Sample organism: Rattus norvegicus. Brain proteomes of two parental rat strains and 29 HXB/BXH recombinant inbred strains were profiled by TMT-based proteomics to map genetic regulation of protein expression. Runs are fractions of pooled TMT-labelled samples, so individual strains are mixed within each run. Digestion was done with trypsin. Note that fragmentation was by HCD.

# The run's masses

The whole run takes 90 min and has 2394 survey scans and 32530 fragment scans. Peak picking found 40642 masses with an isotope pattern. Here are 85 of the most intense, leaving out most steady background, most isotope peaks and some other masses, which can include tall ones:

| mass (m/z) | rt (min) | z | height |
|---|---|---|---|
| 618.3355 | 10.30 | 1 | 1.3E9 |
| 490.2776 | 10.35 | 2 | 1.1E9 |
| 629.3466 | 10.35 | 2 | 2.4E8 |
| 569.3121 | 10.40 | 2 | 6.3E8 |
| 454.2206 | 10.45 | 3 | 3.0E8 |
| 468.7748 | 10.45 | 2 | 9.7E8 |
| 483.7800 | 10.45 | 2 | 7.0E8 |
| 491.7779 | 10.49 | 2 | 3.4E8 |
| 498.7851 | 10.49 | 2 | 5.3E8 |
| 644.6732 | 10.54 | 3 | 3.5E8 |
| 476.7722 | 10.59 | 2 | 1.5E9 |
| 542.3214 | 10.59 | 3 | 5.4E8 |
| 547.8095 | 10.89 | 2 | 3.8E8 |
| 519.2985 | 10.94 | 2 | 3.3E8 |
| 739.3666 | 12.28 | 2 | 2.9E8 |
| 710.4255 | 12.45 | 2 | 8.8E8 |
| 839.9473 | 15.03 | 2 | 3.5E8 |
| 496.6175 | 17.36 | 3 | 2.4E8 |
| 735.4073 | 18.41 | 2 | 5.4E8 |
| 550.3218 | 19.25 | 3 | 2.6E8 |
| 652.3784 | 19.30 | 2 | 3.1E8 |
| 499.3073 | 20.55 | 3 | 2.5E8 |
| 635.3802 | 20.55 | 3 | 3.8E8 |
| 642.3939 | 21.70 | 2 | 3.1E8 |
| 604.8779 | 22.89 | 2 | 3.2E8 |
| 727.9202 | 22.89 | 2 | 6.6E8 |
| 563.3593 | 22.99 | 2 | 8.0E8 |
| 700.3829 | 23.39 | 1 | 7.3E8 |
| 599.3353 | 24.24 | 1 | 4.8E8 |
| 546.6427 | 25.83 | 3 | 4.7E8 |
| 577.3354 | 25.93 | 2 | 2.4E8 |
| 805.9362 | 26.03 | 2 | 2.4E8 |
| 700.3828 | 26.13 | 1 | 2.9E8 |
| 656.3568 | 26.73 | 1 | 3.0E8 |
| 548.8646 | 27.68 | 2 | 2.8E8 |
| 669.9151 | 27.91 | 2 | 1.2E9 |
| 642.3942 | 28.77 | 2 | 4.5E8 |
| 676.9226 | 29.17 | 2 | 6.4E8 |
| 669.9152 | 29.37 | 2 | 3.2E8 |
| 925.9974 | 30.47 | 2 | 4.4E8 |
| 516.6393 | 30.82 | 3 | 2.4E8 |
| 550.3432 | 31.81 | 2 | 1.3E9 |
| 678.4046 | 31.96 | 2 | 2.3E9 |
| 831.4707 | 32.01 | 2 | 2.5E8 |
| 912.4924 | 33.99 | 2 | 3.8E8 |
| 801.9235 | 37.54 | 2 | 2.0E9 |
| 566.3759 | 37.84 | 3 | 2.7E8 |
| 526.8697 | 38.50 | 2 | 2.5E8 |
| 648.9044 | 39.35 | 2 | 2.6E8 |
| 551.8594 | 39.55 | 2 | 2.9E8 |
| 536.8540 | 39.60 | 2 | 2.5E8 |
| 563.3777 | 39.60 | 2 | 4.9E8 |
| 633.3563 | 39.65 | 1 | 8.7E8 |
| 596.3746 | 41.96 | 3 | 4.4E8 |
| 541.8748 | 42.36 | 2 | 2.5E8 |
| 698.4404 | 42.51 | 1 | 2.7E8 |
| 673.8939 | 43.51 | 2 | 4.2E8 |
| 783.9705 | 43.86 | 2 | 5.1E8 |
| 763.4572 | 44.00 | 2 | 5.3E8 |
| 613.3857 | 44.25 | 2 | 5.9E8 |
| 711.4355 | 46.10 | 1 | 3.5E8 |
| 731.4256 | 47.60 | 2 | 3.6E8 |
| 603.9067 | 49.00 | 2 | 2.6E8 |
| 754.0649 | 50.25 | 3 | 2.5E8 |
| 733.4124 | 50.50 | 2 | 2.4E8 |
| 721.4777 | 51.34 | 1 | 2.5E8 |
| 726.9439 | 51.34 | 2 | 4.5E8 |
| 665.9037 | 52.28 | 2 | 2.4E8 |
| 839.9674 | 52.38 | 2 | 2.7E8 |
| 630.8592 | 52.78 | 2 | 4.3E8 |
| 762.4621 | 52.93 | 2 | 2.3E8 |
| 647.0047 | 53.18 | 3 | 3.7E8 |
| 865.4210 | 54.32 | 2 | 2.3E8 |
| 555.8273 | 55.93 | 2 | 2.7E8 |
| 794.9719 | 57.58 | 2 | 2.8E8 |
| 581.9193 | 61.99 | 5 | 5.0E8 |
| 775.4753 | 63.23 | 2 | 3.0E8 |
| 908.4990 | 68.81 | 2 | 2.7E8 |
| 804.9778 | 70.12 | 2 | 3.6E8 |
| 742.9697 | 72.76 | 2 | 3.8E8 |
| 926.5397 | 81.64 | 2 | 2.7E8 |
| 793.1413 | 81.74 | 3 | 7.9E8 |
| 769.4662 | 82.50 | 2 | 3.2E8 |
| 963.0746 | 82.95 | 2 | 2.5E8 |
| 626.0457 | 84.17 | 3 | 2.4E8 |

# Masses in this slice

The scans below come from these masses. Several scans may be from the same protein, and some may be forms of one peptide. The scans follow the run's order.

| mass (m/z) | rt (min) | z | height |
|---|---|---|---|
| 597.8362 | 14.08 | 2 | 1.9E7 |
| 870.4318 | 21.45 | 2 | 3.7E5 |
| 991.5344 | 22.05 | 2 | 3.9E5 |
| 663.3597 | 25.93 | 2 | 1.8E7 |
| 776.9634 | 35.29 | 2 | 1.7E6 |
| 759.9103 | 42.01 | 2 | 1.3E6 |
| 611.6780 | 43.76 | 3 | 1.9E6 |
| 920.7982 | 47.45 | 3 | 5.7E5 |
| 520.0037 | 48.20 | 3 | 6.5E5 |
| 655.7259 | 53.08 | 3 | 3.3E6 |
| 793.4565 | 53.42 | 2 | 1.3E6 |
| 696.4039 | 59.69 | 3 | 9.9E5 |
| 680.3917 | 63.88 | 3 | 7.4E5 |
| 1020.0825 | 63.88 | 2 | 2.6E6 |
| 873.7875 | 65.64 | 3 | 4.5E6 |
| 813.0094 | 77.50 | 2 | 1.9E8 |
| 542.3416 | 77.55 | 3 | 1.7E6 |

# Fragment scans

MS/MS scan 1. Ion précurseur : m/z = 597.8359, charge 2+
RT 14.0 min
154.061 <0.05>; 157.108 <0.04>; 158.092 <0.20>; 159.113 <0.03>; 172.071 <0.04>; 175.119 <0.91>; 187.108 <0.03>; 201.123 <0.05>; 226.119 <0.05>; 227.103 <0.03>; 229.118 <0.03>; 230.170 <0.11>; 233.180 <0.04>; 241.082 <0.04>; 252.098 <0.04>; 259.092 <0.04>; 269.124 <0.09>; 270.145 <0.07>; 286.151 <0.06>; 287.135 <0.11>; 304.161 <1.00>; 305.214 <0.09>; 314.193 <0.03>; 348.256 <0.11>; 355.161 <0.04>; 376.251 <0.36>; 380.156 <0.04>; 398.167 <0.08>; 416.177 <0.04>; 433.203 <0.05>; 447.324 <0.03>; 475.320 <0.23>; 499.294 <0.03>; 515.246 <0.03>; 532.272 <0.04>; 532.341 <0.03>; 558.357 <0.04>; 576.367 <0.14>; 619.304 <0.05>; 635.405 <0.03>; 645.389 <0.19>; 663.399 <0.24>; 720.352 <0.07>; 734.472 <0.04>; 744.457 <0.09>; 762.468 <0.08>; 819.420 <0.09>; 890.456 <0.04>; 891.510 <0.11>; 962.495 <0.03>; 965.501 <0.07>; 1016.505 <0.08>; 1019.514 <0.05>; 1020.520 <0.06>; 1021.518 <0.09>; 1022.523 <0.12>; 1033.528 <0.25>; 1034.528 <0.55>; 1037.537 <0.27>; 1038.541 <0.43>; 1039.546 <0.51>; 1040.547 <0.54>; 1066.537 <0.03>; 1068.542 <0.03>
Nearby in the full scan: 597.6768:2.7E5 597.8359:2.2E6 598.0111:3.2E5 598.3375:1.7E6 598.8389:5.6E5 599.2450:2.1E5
Match: [+304.2071]-AVTSVEER
Posterior probability: 0.99
Explained peaks: 157.108: y1-H2O, 158.092: y1-NH3, 159.113: internal SV-CO, 175.119: y1, 187.108: internal SV, 201.123: internal VT, 229.118: internal VE, 241.082: internal EE-H2O, 259.092: internal EE, 286.151: y2-H2O, 287.135: y2-NH3, 304.161: y2, 305.214: intact tag, 348.256: a1, 376.251: b1, 416.177: y3-NH3, 433.203: y3, 447.324: a2, 475.320: b2, 515.246: y4-NH3, 532.272: y4, 558.357: b3-H2O, 576.367: b3, 619.304: y5, 635.405: a4, 645.389: b4-H2O, 663.399: b4, 720.352: y6, 734.472: a5, 744.457: b5-H2O, 762.468: b5, 819.420: y7, 891.510: b6

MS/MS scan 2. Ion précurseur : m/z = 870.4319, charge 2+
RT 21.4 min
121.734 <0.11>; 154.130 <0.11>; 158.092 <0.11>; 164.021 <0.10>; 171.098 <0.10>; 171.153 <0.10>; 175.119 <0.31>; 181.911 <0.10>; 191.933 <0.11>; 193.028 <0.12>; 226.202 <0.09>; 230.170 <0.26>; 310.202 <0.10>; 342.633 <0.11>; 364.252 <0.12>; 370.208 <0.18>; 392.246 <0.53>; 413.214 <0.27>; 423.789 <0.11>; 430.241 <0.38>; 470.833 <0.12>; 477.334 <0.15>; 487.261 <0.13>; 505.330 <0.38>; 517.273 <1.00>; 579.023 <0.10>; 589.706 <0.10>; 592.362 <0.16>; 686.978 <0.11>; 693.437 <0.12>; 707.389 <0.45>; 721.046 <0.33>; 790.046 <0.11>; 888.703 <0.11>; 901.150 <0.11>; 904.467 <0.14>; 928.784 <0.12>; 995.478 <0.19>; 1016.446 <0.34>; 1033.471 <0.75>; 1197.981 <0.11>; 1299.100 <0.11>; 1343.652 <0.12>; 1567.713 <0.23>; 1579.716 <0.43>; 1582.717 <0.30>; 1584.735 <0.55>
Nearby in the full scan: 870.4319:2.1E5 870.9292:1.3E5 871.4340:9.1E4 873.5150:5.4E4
Match: [+304.2071]-SISDQC[+57.0215]VESPTGR
Posterior probability: 0.99
Explained peaks: 158.092: y1-NH3, 175.119: y1, 364.252: a1, 392.246: b1, 413.214: y4-NH3, 430.241: y4, 477.334: a2, 505.330: b2, 517.273: y5, 592.362: b3, 707.389: b4, 995.478: b6, 1016.446: y9-NH3, 1033.471: y9

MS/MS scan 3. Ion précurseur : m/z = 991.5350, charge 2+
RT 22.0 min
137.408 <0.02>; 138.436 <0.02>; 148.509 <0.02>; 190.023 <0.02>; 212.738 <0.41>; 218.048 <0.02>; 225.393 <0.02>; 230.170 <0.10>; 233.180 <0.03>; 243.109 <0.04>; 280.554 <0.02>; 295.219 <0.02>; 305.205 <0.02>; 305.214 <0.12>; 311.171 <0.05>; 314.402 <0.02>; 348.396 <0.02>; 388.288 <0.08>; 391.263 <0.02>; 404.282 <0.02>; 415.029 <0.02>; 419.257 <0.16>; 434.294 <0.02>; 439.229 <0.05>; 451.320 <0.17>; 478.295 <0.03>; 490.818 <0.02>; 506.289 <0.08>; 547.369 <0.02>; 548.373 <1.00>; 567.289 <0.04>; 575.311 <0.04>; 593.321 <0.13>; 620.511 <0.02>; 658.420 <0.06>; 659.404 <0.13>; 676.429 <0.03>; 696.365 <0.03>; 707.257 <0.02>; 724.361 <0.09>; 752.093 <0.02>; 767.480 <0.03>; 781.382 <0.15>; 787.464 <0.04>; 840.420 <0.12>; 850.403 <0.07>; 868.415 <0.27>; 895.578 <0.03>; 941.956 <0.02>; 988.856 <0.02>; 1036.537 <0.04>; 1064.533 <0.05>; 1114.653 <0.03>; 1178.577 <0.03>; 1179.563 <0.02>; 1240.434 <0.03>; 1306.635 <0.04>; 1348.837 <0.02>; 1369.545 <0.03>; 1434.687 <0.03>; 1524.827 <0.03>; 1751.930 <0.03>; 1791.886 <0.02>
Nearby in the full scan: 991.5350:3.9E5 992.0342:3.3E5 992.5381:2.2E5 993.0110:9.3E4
Match: [+304.2071]-NSSMGSPVNQQPK[+304.2071]
Posterior probability: 0.99
Explained peaks: 243.109: internal NQ, 305.214: intact tag, 311.171: internal PVN, 391.263: a1, 419.257: b1, 434.294: y1-NH3, 439.229: internal PVNQ, 451.320: y1, 478.295: a2, 506.289: b2, 548.373: y2, 567.289: internal PVNQQ, 575.311: b3-H2O, 593.321: b3, 658.420: y3-H2O, 659.404: y3-NH3, 676.429: y3, 696.365: a4, 724.361: b4, 781.382: b5, 787.464: y4-NH3, 840.420: a6, 850.403: b6-H2O, 868.415: b6, 1036.537: a8, 1064.533: b8, 1114.653: y7, 1178.577: b9, 1306.635: b10, 1434.687: b11

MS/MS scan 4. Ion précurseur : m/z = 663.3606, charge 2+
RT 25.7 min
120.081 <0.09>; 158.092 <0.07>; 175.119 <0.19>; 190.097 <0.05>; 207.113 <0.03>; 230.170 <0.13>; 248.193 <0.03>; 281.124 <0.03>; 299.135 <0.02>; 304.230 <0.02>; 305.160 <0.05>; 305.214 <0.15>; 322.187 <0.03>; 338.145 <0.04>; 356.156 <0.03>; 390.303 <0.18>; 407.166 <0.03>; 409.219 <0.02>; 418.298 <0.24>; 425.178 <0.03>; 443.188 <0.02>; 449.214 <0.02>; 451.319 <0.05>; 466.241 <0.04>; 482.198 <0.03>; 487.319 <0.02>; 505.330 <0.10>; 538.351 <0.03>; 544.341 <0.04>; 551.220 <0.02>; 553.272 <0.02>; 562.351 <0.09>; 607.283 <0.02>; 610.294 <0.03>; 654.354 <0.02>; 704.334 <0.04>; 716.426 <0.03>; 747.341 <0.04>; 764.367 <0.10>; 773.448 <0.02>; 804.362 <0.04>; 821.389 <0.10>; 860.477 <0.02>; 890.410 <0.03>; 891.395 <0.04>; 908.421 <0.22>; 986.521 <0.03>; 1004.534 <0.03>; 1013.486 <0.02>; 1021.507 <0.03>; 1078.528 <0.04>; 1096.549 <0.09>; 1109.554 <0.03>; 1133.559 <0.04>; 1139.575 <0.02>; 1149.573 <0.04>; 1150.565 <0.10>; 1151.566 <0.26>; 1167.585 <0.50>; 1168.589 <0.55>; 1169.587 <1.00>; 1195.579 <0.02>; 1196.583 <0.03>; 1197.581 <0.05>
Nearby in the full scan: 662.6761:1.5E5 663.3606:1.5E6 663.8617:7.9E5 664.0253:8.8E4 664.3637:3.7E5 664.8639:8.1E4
Match: [+304.2071]-LSGPGGSGSFR
Posterior probability: 0.99
Explained peaks: 120.081: Imm-F, 158.092: y1-NH3, 175.119: y1, 299.135: internal SGPG, 305.160: y2-NH3, 305.214: intact tag, 322.187: y2, 356.156: internal PGGSG, 390.303: a1, 409.219: y3, 418.298: b1, 443.188: internal PGGSGS, 449.214: y4-NH3, 466.241: y4, 487.319: b2-H2O, 505.330: b2, 544.341: b3-H2O, 553.272: y5, 562.351: b3, 610.294: y6, 654.354: precursor-H2O^2, 716.426: b5, 747.341: y8-NH3, 764.367: y8, 773.448: b6, 804.362: y9-NH3, 821.389: y9, 860.477: b7, 890.410: y10-H2O, 891.395: y10-NH3, 908.421: y10, 986.521: b9-H2O, 1004.534: b9

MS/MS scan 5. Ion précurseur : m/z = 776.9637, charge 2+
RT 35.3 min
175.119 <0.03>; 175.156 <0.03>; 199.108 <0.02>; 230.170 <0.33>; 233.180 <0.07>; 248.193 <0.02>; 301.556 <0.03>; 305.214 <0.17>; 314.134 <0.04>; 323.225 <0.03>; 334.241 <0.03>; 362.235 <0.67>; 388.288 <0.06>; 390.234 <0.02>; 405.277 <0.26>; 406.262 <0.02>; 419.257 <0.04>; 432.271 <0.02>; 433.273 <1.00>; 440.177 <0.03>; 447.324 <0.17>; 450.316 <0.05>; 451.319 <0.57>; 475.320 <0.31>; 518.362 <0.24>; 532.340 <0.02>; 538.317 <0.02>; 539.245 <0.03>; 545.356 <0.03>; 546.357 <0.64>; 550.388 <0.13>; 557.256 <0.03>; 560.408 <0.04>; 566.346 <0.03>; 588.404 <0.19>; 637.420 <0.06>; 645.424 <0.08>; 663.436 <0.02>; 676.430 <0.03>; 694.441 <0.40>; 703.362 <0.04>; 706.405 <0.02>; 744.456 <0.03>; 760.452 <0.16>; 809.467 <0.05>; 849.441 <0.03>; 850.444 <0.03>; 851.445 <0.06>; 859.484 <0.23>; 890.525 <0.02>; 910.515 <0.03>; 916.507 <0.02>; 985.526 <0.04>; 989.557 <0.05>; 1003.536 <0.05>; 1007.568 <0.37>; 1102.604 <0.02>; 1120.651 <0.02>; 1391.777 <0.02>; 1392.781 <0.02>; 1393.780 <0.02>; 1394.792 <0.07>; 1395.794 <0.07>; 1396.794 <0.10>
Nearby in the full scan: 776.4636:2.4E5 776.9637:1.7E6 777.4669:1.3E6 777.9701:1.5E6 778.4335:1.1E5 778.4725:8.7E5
Match: [+304.2071]-GALPTDGSVK[+304.2071]
Posterior probability: 0.99
Explained peaks: 199.108: internal PT, 305.214: intact tag, 314.134: internal PTD, 334.241: a1, 362.235: b1, 405.277: a2, 433.273: b2, 451.319: y1, 518.362: a3, 546.357: b3, 550.388: y2, 557.256: internal PTDGSV, 637.420: y3, 676.430: y4-H2O, 694.441: y4, 744.456: b5, 809.467: y5, 859.484: b6, 910.515: y6, 916.507: b7, 985.526: b8-H2O, 989.557: y7-H2O, 1003.536: b8, 1007.568: y7, 1102.604: b9, 1120.651: y8

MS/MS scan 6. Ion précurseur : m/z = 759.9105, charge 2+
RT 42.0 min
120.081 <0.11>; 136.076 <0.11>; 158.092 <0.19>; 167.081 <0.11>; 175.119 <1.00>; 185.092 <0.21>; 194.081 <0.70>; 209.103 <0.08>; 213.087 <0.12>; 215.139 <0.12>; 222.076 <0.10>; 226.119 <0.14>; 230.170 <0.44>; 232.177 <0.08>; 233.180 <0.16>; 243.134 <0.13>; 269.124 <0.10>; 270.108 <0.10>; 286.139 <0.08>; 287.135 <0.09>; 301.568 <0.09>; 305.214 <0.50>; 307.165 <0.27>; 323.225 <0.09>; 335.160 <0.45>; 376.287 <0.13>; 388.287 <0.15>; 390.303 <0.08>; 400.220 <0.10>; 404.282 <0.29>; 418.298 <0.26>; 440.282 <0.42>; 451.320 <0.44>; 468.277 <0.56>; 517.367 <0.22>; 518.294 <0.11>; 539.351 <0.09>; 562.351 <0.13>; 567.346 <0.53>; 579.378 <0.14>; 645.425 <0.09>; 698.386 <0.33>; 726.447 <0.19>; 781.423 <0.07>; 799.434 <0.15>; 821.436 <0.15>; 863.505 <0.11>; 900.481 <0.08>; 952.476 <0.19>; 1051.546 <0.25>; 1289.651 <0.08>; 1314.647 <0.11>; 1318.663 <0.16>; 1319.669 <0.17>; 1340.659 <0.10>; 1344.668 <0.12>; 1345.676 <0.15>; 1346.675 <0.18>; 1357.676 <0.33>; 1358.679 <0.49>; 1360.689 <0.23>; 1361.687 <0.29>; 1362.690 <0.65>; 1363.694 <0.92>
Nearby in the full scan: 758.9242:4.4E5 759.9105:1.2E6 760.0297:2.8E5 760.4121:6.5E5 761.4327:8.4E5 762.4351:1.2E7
Match: [+304.2071]-YVMTTTTLER
Posterior probability: 0.99
Explained peaks: 136.076: Imm-Y, 158.092: y1-NH3, 175.119: y1, 287.135: y2-NH3, 305.214: intact tag, 400.220: y3-NH3, 440.282: a1, 468.277: b1, 518.294: y4, 539.351: a2, 567.346: b2, 698.386: b3, 781.423: b4-H2O, 799.434: b4, 821.436: y7, 900.481: b5, 952.476: y8, 1051.546: y9

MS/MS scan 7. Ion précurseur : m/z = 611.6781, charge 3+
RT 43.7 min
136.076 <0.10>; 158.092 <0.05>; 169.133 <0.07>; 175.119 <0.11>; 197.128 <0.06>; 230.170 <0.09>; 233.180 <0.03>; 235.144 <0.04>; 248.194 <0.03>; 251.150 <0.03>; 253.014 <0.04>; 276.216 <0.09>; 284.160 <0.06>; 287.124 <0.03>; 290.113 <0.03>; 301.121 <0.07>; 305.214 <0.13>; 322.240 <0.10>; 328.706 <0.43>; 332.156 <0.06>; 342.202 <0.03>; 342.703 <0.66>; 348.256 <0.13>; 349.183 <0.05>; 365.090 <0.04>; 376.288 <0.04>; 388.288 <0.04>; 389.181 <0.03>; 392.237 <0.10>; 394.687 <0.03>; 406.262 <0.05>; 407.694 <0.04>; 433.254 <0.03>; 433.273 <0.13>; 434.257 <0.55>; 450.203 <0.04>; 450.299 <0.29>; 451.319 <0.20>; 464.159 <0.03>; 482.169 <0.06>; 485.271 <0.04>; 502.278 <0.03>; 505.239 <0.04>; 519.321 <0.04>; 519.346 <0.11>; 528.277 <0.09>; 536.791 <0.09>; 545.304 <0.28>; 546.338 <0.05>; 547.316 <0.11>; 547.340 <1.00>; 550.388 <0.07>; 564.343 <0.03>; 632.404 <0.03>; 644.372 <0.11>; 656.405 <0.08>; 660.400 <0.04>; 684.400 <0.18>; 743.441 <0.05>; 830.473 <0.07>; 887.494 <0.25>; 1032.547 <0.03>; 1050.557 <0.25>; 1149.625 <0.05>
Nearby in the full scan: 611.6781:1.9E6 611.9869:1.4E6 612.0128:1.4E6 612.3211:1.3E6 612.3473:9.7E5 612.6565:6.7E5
Match: [+304.2071]-ELHVYGSVVPVSSR
Posterior probability: 0.99
Explained peaks: 136.076: Imm-Y, 158.092: y1-NH3, 169.133: internal VP-CO, 175.119: y1, 197.128: internal VP, 251.150: internal LH, 284.160: internal PVS, 305.214: intact tag, 332.156: y3-NH3, 342.703: b3^2, 349.183: y3, 392.237: b4^2, 406.262: a1, 434.257: b1, 502.278: b6^2, 519.346: a2, 528.277: y5-NH3, 536.791: b7-H2O^2, 545.304: y5, 547.340: b2, 644.372: y6, 656.405: a3, 684.400: b3, 743.441: y7, 830.473: y8, 887.494: y9, 1032.547: y10-H2O, 1050.557: y10, 1149.625: y11

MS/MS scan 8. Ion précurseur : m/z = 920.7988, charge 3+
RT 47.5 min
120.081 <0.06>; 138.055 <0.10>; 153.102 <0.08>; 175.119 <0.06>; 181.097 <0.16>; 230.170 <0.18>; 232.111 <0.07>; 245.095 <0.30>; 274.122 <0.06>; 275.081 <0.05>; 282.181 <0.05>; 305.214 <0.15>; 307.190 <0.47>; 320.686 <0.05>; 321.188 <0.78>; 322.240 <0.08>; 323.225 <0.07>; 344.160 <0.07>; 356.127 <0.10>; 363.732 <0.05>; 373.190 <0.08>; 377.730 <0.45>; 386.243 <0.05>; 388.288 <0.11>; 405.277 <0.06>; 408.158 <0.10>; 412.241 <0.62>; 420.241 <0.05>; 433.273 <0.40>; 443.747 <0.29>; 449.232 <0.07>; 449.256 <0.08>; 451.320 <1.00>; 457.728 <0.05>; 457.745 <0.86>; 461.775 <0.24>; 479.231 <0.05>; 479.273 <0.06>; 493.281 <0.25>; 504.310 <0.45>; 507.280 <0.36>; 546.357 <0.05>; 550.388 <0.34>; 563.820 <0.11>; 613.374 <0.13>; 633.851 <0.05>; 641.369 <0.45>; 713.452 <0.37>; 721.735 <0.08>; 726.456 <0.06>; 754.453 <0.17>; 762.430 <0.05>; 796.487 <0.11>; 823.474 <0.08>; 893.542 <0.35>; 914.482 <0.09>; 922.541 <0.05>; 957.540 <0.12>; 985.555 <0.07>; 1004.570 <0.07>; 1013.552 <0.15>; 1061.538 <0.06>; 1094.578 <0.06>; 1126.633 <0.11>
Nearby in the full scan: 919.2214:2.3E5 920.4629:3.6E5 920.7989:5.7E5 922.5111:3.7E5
Match: [+304.2071]-QAHLC[+57.0215]VLASNC[+57.0215]DEPM[+15.9949]YVK[+304.2071] picked at isotope +1
Posterior probability: 0.70
Close rivals: [+304.2071]-QAHLC[+57.0215]VLASDC[+57.0215]DEPM[+15.9949]YVK[+304.2071], probability 0.20
Explained peaks for the first candidate: 245.095: internal PM[+15.9949], 274.122: internal LC[+57.0215], 275.081: internal NC[+57.0215], 305.214: intact tag, 321.188: b3^2, 373.190: internal LC[+57.0215]V, 377.730: b4^2, 405.277: a1, 408.158: internal PM[+15.9949]Y, 433.273: b1, 449.232: b5-NH3^2, 451.320: y1, 457.745: b5^2, 479.273: y5^2, 504.310: b2, 507.280: b6^2, 550.388: y2, 563.820: b7^2, 613.374: a3, 633.851: b9-H2O^2, 641.369: b3, 713.452: y3, 726.456: a4, 754.453: b4, 796.487: y4-CH4SO, 893.542: y5-CH4SO, 914.482: b5, 957.540: y5, 985.555: a6, 1013.552: b6, 1126.633: b7

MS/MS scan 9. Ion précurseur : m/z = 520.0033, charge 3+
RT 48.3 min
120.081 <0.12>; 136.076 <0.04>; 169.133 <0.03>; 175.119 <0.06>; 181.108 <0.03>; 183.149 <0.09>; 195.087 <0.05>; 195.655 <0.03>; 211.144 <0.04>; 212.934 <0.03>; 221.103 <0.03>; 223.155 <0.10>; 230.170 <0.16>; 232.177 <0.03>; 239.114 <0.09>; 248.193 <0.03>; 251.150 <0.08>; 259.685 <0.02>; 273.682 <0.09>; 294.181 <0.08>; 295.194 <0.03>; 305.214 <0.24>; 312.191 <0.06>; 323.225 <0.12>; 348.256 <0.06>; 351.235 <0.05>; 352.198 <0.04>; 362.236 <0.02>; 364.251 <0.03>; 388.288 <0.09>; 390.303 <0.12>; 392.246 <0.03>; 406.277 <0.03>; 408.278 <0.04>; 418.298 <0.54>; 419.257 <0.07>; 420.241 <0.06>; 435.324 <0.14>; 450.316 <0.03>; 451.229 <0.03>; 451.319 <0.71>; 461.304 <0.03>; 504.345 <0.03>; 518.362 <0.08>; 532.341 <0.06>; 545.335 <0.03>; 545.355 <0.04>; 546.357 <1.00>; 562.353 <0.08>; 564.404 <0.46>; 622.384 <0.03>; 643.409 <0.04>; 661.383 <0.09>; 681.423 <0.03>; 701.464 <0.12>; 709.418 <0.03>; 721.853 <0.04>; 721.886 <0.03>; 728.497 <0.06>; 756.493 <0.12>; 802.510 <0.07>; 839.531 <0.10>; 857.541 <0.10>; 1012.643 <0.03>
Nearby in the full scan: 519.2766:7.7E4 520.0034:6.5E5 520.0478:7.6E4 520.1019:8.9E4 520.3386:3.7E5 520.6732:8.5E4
Match: [+304.2071]-LQPLTHLK[+304.2071]
Posterior probability: 0.99
Explained peaks: 183.149: internal PL-CO, 211.144: internal PL, 221.103: internal TH-H2O, 223.155: internal HL-CO, 239.114: internal TH, 251.150: internal HL, 294.181: internal PLT-H2O, 305.214: intact tag, 312.191: internal PLT, 351.235: y3^2, 352.198: internal LTH, 390.303: a1, 418.298: b1, 451.319: y1, 518.362: a2, 545.335: b7-H2O^2, 546.357: b2, 564.404: y2, 643.409: b3, 701.464: y3, 728.497: a4, 756.493: b4, 802.510: y4, 839.531: b5-H2O, 857.541: b5, 1012.643: y6

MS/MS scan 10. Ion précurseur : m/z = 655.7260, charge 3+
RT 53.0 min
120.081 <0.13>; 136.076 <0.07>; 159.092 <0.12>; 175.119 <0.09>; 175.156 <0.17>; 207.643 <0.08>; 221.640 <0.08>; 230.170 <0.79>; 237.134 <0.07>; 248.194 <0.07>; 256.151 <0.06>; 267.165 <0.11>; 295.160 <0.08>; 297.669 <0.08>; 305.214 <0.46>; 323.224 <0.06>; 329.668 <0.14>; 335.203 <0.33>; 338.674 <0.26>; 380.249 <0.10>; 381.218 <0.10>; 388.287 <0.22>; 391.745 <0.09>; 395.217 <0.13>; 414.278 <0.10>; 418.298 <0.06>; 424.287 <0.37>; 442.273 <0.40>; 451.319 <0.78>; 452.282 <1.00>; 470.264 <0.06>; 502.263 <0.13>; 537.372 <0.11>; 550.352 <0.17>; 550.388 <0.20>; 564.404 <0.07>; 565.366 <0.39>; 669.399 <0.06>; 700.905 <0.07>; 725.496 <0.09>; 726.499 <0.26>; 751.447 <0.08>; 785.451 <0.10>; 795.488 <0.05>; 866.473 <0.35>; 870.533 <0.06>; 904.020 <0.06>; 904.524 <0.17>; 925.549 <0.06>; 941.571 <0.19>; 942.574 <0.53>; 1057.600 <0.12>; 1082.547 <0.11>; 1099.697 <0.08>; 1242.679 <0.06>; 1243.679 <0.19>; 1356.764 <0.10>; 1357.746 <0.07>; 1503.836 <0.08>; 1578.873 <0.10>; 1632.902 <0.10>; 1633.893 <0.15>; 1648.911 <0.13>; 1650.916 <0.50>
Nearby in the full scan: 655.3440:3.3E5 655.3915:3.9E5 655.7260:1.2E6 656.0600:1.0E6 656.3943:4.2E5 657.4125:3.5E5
Match: [+304.2071]-IWFDSEK[+304.2071]K[+304.2071]
Posterior probability: 0.65
Close rivals: [+304.2071]-IFWDSEK[+304.2071]K[+304.2071], probability 0.30
Explained peaks for the first candidate: 120.081: Imm-F, 159.092: Imm-W, 305.214: intact tag, 418.298: b1, 451.319: y1, 550.352: y4^2, 751.447: b3, 866.473: b4, 1082.547: b6, 1099.697: y4

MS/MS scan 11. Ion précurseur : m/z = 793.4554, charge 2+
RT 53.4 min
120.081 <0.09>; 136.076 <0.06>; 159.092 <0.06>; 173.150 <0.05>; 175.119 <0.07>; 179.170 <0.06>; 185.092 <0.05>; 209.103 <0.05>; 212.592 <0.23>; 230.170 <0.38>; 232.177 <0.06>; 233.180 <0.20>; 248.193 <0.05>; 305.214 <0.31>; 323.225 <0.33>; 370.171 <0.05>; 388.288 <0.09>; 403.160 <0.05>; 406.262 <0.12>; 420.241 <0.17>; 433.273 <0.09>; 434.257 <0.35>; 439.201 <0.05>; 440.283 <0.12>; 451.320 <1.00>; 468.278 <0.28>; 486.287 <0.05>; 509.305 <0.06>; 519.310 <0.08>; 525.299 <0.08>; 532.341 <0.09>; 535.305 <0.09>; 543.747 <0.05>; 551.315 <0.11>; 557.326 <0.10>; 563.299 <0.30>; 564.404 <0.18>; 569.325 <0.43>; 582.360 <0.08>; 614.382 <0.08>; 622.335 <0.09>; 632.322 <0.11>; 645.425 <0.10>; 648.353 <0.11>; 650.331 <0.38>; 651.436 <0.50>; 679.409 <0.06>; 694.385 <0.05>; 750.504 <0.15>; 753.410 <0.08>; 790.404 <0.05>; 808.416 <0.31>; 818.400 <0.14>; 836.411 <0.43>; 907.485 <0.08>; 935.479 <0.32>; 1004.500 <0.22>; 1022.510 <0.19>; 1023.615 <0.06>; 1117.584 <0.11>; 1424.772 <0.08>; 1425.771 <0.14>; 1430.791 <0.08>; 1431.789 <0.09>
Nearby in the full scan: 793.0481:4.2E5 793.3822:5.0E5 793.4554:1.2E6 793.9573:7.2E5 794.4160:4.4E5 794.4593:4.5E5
Match: [+304.2071]-EESWVSIK[+304.2071]
Posterior probability: 0.99
Explained peaks: 159.092: Imm-W, 305.214: intact tag, 403.160: internal ESW, 406.262: a1, 434.257: b1, 451.320: y1, 535.305: a2, 563.299: b2, 564.404: y2, 622.335: a3, 632.322: b3-H2O, 650.331: b3, 651.436: y3, 750.504: y4, 808.416: a4, 818.400: b4-H2O, 836.411: b4, 907.485: a5, 935.479: b5, 1004.500: b6-H2O, 1022.510: b6, 1023.615: y6, 1117.584: b7-H2O

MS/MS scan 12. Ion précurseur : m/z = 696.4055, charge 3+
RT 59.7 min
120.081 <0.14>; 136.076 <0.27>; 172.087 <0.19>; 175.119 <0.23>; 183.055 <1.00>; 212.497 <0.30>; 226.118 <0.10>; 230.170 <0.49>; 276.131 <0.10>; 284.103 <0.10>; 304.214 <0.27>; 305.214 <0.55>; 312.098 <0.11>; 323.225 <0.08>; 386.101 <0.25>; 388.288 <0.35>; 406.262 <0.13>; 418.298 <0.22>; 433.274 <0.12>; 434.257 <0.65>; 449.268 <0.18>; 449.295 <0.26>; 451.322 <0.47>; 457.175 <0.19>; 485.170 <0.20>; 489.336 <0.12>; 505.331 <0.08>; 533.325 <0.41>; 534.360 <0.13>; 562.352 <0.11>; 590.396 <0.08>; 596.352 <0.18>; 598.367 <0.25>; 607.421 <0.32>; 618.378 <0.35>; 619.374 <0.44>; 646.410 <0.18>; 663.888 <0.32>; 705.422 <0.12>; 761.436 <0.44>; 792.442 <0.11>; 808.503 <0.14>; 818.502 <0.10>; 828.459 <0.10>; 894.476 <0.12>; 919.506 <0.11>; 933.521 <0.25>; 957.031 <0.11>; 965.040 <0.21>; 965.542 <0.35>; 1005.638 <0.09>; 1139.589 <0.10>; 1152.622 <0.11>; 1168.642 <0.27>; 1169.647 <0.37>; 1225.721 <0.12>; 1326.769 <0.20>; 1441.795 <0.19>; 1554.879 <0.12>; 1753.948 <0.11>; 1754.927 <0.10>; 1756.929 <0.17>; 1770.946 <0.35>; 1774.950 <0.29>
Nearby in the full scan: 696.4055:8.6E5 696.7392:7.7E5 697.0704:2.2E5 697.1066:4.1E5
Match: [+304.2071]-EVIDTGYGILDRK[+304.2071]
Posterior probability: 0.99
Explained peaks: 136.076: Imm-Y, 304.214: y2^2, 305.214: intact tag, 406.262: a1, 434.257: b1, 451.322: y1, 505.331: a2, 533.325: b2, 590.396: y2-NH3, 607.421: y2, 646.410: b3, 663.888: y9^2, 705.422: y3-NH3, 761.436: b4, 818.502: y4-NH3, 919.506: b6, 1005.638: y6, 1139.589: b8, 1225.721: y8, 1326.769: y9, 1441.795: y10, 1554.879: y11

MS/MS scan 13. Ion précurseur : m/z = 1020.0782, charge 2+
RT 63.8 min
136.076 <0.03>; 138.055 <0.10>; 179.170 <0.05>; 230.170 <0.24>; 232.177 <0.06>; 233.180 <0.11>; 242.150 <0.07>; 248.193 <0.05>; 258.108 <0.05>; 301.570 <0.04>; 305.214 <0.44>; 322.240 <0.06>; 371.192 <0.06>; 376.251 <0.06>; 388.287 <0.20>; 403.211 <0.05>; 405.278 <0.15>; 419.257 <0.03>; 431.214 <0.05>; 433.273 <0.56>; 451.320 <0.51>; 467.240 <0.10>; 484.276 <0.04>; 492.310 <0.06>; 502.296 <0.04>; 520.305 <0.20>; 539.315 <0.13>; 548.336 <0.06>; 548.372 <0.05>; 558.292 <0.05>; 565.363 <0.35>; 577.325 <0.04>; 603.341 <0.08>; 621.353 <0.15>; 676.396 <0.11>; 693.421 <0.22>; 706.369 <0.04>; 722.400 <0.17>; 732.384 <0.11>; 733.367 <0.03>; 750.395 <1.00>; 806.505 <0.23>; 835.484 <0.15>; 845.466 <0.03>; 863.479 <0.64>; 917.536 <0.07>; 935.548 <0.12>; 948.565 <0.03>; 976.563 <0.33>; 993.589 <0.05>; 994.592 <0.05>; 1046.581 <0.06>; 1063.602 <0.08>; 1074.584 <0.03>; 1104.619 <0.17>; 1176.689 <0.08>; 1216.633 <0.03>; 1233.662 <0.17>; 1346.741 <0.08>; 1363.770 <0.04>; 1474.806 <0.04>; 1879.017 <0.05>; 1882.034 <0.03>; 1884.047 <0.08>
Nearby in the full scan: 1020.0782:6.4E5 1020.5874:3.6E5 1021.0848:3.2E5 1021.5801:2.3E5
Match: [+304.2071]-QSTEILQELQNK[+304.2071]
Posterior probability: 0.90
Explained peaks: 242.150: internal LQ, 258.108: internal QE, 305.214: intact tag, 371.192: internal LQE, 405.278: a1, 431.214: internal STEI, 433.273: b1, 451.320: y1, 484.276: internal EILQ, 492.310: a2, 502.296: b2-H2O, 520.305: b2, 548.336: y2-NH3, 565.363: y2, 603.341: b3-H2O, 621.353: b3, 676.396: y3-NH3, 693.421: y3, 722.400: a4, 732.384: b4-H2O, 733.367: b4-NH3, 750.395: b4, 806.505: y4, 835.484: a5, 845.466: b5-H2O, 863.479: b5, 917.536: y5-H2O, 935.548: y5, 948.565: a6, 976.563: b6, 1046.581: y6-NH3, 1063.602: y6, 1104.619: b7, 1176.689: y7, 1216.633: b8-NH3, 1233.662: b8, 1346.741: b9, 1474.806: b10

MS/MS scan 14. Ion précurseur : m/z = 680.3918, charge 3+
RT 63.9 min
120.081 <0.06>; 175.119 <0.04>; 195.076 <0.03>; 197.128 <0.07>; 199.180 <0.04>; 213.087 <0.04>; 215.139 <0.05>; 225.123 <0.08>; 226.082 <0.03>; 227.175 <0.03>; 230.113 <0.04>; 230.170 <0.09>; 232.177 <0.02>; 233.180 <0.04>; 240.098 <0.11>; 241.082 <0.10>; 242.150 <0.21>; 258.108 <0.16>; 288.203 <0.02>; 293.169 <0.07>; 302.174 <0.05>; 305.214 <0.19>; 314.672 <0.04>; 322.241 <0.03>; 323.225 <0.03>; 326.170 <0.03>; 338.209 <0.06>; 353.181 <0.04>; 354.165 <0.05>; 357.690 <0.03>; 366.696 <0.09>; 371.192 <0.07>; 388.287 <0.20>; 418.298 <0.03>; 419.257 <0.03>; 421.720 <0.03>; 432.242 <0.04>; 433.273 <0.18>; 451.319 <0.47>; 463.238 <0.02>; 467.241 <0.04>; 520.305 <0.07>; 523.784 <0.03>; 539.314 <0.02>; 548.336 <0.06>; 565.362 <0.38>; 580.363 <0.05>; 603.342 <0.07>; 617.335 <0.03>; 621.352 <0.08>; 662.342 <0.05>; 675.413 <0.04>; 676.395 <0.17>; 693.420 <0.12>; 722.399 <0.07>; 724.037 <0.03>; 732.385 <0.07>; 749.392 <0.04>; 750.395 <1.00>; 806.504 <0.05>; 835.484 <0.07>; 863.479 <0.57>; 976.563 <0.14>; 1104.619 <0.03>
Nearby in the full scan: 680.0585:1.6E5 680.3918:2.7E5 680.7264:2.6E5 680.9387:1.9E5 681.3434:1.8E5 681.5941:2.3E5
The same neutral mass as scan 13, at another charge and at about the same time. Recurring here: scan 13's b4, b5, b6, b7, y1, y2, y3 and y4.
Match: [+304.2071]-QSTEILQELQNK[+304.2071]
Posterior probability: 0.99
Explained peaks: 199.180: internal IL-CO, 227.175: internal IL, 230.113: internal QE-CO, 240.098: internal QE-H2O, 242.150: internal LQ, 258.108: internal QE, 305.214: intact tag, 353.181: internal LQE-H2O, 371.192: internal LQE, 433.273: b1, 451.319: y1, 520.305: b2, 548.336: y2-NH3, 565.362: y2, 603.342: b3-H2O, 621.352: b3, 675.413: y3-H2O, 676.395: y3-NH3, 693.420: y3, 722.399: a4, 732.385: b4-H2O, 750.395: b4, 806.504: y4, 835.484: a5, 863.479: b5, 976.563: b6, 1104.619: b7

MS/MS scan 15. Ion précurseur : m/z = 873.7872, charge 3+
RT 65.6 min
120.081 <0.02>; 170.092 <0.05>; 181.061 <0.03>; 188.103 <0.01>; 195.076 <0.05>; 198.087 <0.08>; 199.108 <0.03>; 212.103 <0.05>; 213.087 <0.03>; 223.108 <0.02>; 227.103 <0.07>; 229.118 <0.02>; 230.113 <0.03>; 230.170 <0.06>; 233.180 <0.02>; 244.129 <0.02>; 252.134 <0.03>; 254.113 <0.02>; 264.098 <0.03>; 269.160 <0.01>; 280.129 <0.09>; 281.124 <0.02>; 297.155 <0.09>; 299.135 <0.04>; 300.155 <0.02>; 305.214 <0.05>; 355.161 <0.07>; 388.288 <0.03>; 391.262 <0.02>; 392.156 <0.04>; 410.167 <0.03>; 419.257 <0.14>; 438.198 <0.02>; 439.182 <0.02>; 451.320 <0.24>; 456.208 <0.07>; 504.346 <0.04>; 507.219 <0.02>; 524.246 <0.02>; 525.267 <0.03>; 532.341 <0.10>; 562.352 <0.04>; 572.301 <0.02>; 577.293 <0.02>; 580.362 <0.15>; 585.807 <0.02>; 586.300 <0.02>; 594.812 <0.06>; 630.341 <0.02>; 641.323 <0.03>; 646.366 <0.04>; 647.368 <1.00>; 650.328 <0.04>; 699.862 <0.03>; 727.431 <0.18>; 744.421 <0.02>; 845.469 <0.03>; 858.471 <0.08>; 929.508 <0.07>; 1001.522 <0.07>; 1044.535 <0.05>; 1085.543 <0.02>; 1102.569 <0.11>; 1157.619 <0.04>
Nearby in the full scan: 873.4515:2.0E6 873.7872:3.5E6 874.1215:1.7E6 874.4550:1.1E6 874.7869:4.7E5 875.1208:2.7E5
Match: [+304.2071]-NLDPEQM[+15.9949]SQVLDAMFEK[+304.2071]
Posterior probability: 0.90
Explained peaks: 120.081: Imm-F, 199.108: internal PE-CO, 213.087: internal DP, 227.103: internal PE, 229.118: internal LD, 300.155: internal LDA, 305.214: intact tag, 355.161: internal PEQ, 391.262: a1, 419.257: b1, 451.320: y1, 504.346: a2, 532.341: b2, 562.352: y2-H2O, 580.362: y2, 630.341: b3-NH3, 647.368: b3, 727.431: y3, 744.421: b4, 858.471: y4, 929.508: y5, 1001.522: b6, 1044.535: y6, 1157.619: y7

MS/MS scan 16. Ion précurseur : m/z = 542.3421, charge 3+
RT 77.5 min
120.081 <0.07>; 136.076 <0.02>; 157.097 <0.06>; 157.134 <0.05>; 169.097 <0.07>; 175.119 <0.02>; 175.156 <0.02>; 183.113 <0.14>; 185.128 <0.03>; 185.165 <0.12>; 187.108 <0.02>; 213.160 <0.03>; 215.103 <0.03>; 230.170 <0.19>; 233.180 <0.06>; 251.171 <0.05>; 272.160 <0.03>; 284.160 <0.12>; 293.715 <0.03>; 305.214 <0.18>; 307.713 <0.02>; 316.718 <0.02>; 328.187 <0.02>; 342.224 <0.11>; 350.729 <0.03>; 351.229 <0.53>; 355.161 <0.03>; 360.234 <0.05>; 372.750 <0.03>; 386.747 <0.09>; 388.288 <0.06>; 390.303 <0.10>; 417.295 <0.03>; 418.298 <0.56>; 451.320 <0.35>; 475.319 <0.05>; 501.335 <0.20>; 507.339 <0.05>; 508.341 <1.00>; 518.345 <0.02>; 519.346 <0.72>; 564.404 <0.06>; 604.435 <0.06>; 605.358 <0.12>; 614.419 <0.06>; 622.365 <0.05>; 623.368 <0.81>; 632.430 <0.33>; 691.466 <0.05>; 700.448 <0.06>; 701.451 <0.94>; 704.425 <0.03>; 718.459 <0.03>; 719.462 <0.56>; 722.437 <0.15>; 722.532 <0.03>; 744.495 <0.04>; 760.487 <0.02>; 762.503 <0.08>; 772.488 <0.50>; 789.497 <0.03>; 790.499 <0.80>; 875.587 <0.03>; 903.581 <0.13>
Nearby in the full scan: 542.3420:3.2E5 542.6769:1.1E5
Match: [+304.2071]-LTLSALVDGK[+304.2071]
Posterior probability: 0.99
Explained peaks: 157.134: internal AL-CO, 185.128: internal AL, 185.165: internal LV-CO, 187.108: internal VD-CO, 213.160: internal LV, 215.103: internal VD, 272.160: internal LSA, 305.214: intact tag, 328.187: internal LVD, 390.303: a1, 418.298: b1, 451.320: y1, 501.335: b2-H2O, 508.341: y2, 519.346: b2, 604.435: a3, 605.358: y3-H2O, 614.419: b3-H2O, 623.368: y3, 632.430: b3, 691.466: a4, 701.451: b4-H2O, 704.425: y4-H2O, 719.462: b4, 722.437: y4, 762.503: a5, 772.488: b5-H2O, 790.499: b5, 875.587: a6, 903.581: b6

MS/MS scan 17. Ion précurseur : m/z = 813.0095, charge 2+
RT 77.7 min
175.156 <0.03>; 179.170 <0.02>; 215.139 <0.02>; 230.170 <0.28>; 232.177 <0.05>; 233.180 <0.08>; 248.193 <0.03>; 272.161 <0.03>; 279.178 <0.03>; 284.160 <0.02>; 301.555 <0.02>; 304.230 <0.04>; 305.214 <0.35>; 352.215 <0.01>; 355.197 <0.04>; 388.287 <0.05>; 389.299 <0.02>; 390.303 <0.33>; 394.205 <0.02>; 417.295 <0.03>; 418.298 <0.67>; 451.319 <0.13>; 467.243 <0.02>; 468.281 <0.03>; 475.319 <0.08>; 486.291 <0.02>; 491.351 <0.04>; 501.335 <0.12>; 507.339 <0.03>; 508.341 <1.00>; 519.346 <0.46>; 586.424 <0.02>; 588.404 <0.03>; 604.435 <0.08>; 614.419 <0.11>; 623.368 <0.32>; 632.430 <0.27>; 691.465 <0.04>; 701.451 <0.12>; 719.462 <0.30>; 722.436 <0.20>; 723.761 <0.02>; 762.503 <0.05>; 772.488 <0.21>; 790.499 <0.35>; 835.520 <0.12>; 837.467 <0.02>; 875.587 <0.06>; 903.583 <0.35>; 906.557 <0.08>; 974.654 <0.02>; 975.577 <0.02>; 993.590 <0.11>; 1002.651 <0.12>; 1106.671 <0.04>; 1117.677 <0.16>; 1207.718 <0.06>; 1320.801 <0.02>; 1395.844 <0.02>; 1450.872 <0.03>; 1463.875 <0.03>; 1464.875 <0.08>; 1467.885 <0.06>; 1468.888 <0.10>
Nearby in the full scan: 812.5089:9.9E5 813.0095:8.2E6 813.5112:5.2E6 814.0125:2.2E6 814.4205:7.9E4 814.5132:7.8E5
Same neutral mass as scan 16, at another charge and at about the same time. Shared peaks include scan 16's b3, b4, b5, b6, y1, y2, y3 and y4.
Match: [+304.2071]-LTLSALVDGK[+304.2071]
Posterior probability: 0.99
Explained peaks: 215.139: internal TL, 272.161: internal LSA, 305.214: intact tag, 390.303: a1, 418.298: b1, 451.319: y1, 491.351: a2, 501.335: b2-H2O, 508.341: y2, 519.346: b2, 604.435: a3, 614.419: b3-H2O, 623.368: y3, 632.430: b3, 691.465: a4, 701.451: b4-H2O, 719.462: b4, 722.436: y4, 762.503: a5, 772.488: b5-H2O, 790.499: b5, 835.520: y5, 875.587: a6, 903.583: b6, 906.557: y6, 974.654: a7, 975.577: y7-H2O, 993.590: y7, 1002.651: b7, 1106.671: y8, 1117.677: b8, 1207.718: y9

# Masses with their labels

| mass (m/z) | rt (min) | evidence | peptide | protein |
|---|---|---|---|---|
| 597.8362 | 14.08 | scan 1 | [+304.2071]-AVTSVEER | Akap12 |
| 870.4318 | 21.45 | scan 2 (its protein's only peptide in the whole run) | [+304.2071]-SISDQC[+57.0215]VESPTGR | Smpd4 (rests on one peptide) |
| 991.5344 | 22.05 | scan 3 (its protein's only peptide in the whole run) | [+304.2071]-NSSMGSPVNQQPK[+304.2071] | Fam219a (rests on one peptide) |
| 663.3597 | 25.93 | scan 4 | [+304.2071]-LSGPGGSGSFR | a variant or close relative of Ina |
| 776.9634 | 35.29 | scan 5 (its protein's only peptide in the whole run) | [+304.2071]-GALPTDGSVK[+304.2071] | Sel1l (rests on one peptide) |
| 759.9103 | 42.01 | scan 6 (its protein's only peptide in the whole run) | [+304.2071]-YVMTTTTLER | Eif2s1 (rests on one peptide) |
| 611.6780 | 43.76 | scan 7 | [+304.2071]-ELHVYGSVVPVSSR | Elp3 |
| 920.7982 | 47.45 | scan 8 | [+304.2071]-QAHLC[+57.0215]VLASNC[+57.0215]DEPM[+15.9949]YVK[+304.2071] picked at isotope +1 (uncertain) | - |
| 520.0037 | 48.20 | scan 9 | [+304.2071]-LQPLTHLK[+304.2071] | Ptpdc1 |
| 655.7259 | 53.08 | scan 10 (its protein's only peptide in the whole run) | [+304.2071]-IWFDSEK[+304.2071]K[+304.2071] (uncertain) | Fsip2, if the peptide is right (rests on one peptide) |
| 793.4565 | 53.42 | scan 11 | [+304.2071]-EESWVSIK[+304.2071] | Akap12 |
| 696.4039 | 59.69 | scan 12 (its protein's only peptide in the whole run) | [+304.2071]-EVIDTGYGILDRK[+304.2071] | Cnpy3 (rests on one peptide) |
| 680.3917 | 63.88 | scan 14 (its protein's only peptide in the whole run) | [+304.2071]-QSTEILQELQNK[+304.2071] | Sh3gl3 (rests on one peptide) |
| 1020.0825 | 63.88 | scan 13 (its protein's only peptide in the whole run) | [+304.2071]-QSTEILQELQNK[+304.2071] | Sh3gl3 (rests on one peptide) |
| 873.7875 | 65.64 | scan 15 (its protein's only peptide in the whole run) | [+304.2071]-NLDPEQM[+15.9949]SQVLDAMFEK[+304.2071] | Prkar2b (rests on one peptide) |
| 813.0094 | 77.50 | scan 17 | [+304.2071]-LTLSALVDGK[+304.2071] | Vdac3 (or a close relative) |
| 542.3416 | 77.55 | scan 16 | [+304.2071]-LTLSALVDGK[+304.2071] | Vdac3 (or a close relative) |

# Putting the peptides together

- Scans 1 and 11: 2 peptides of A-kinase anchor protein 12 (Akap12, Q5QD51). These scans cover residues 784-791 and 882-889 of its 1687 residues.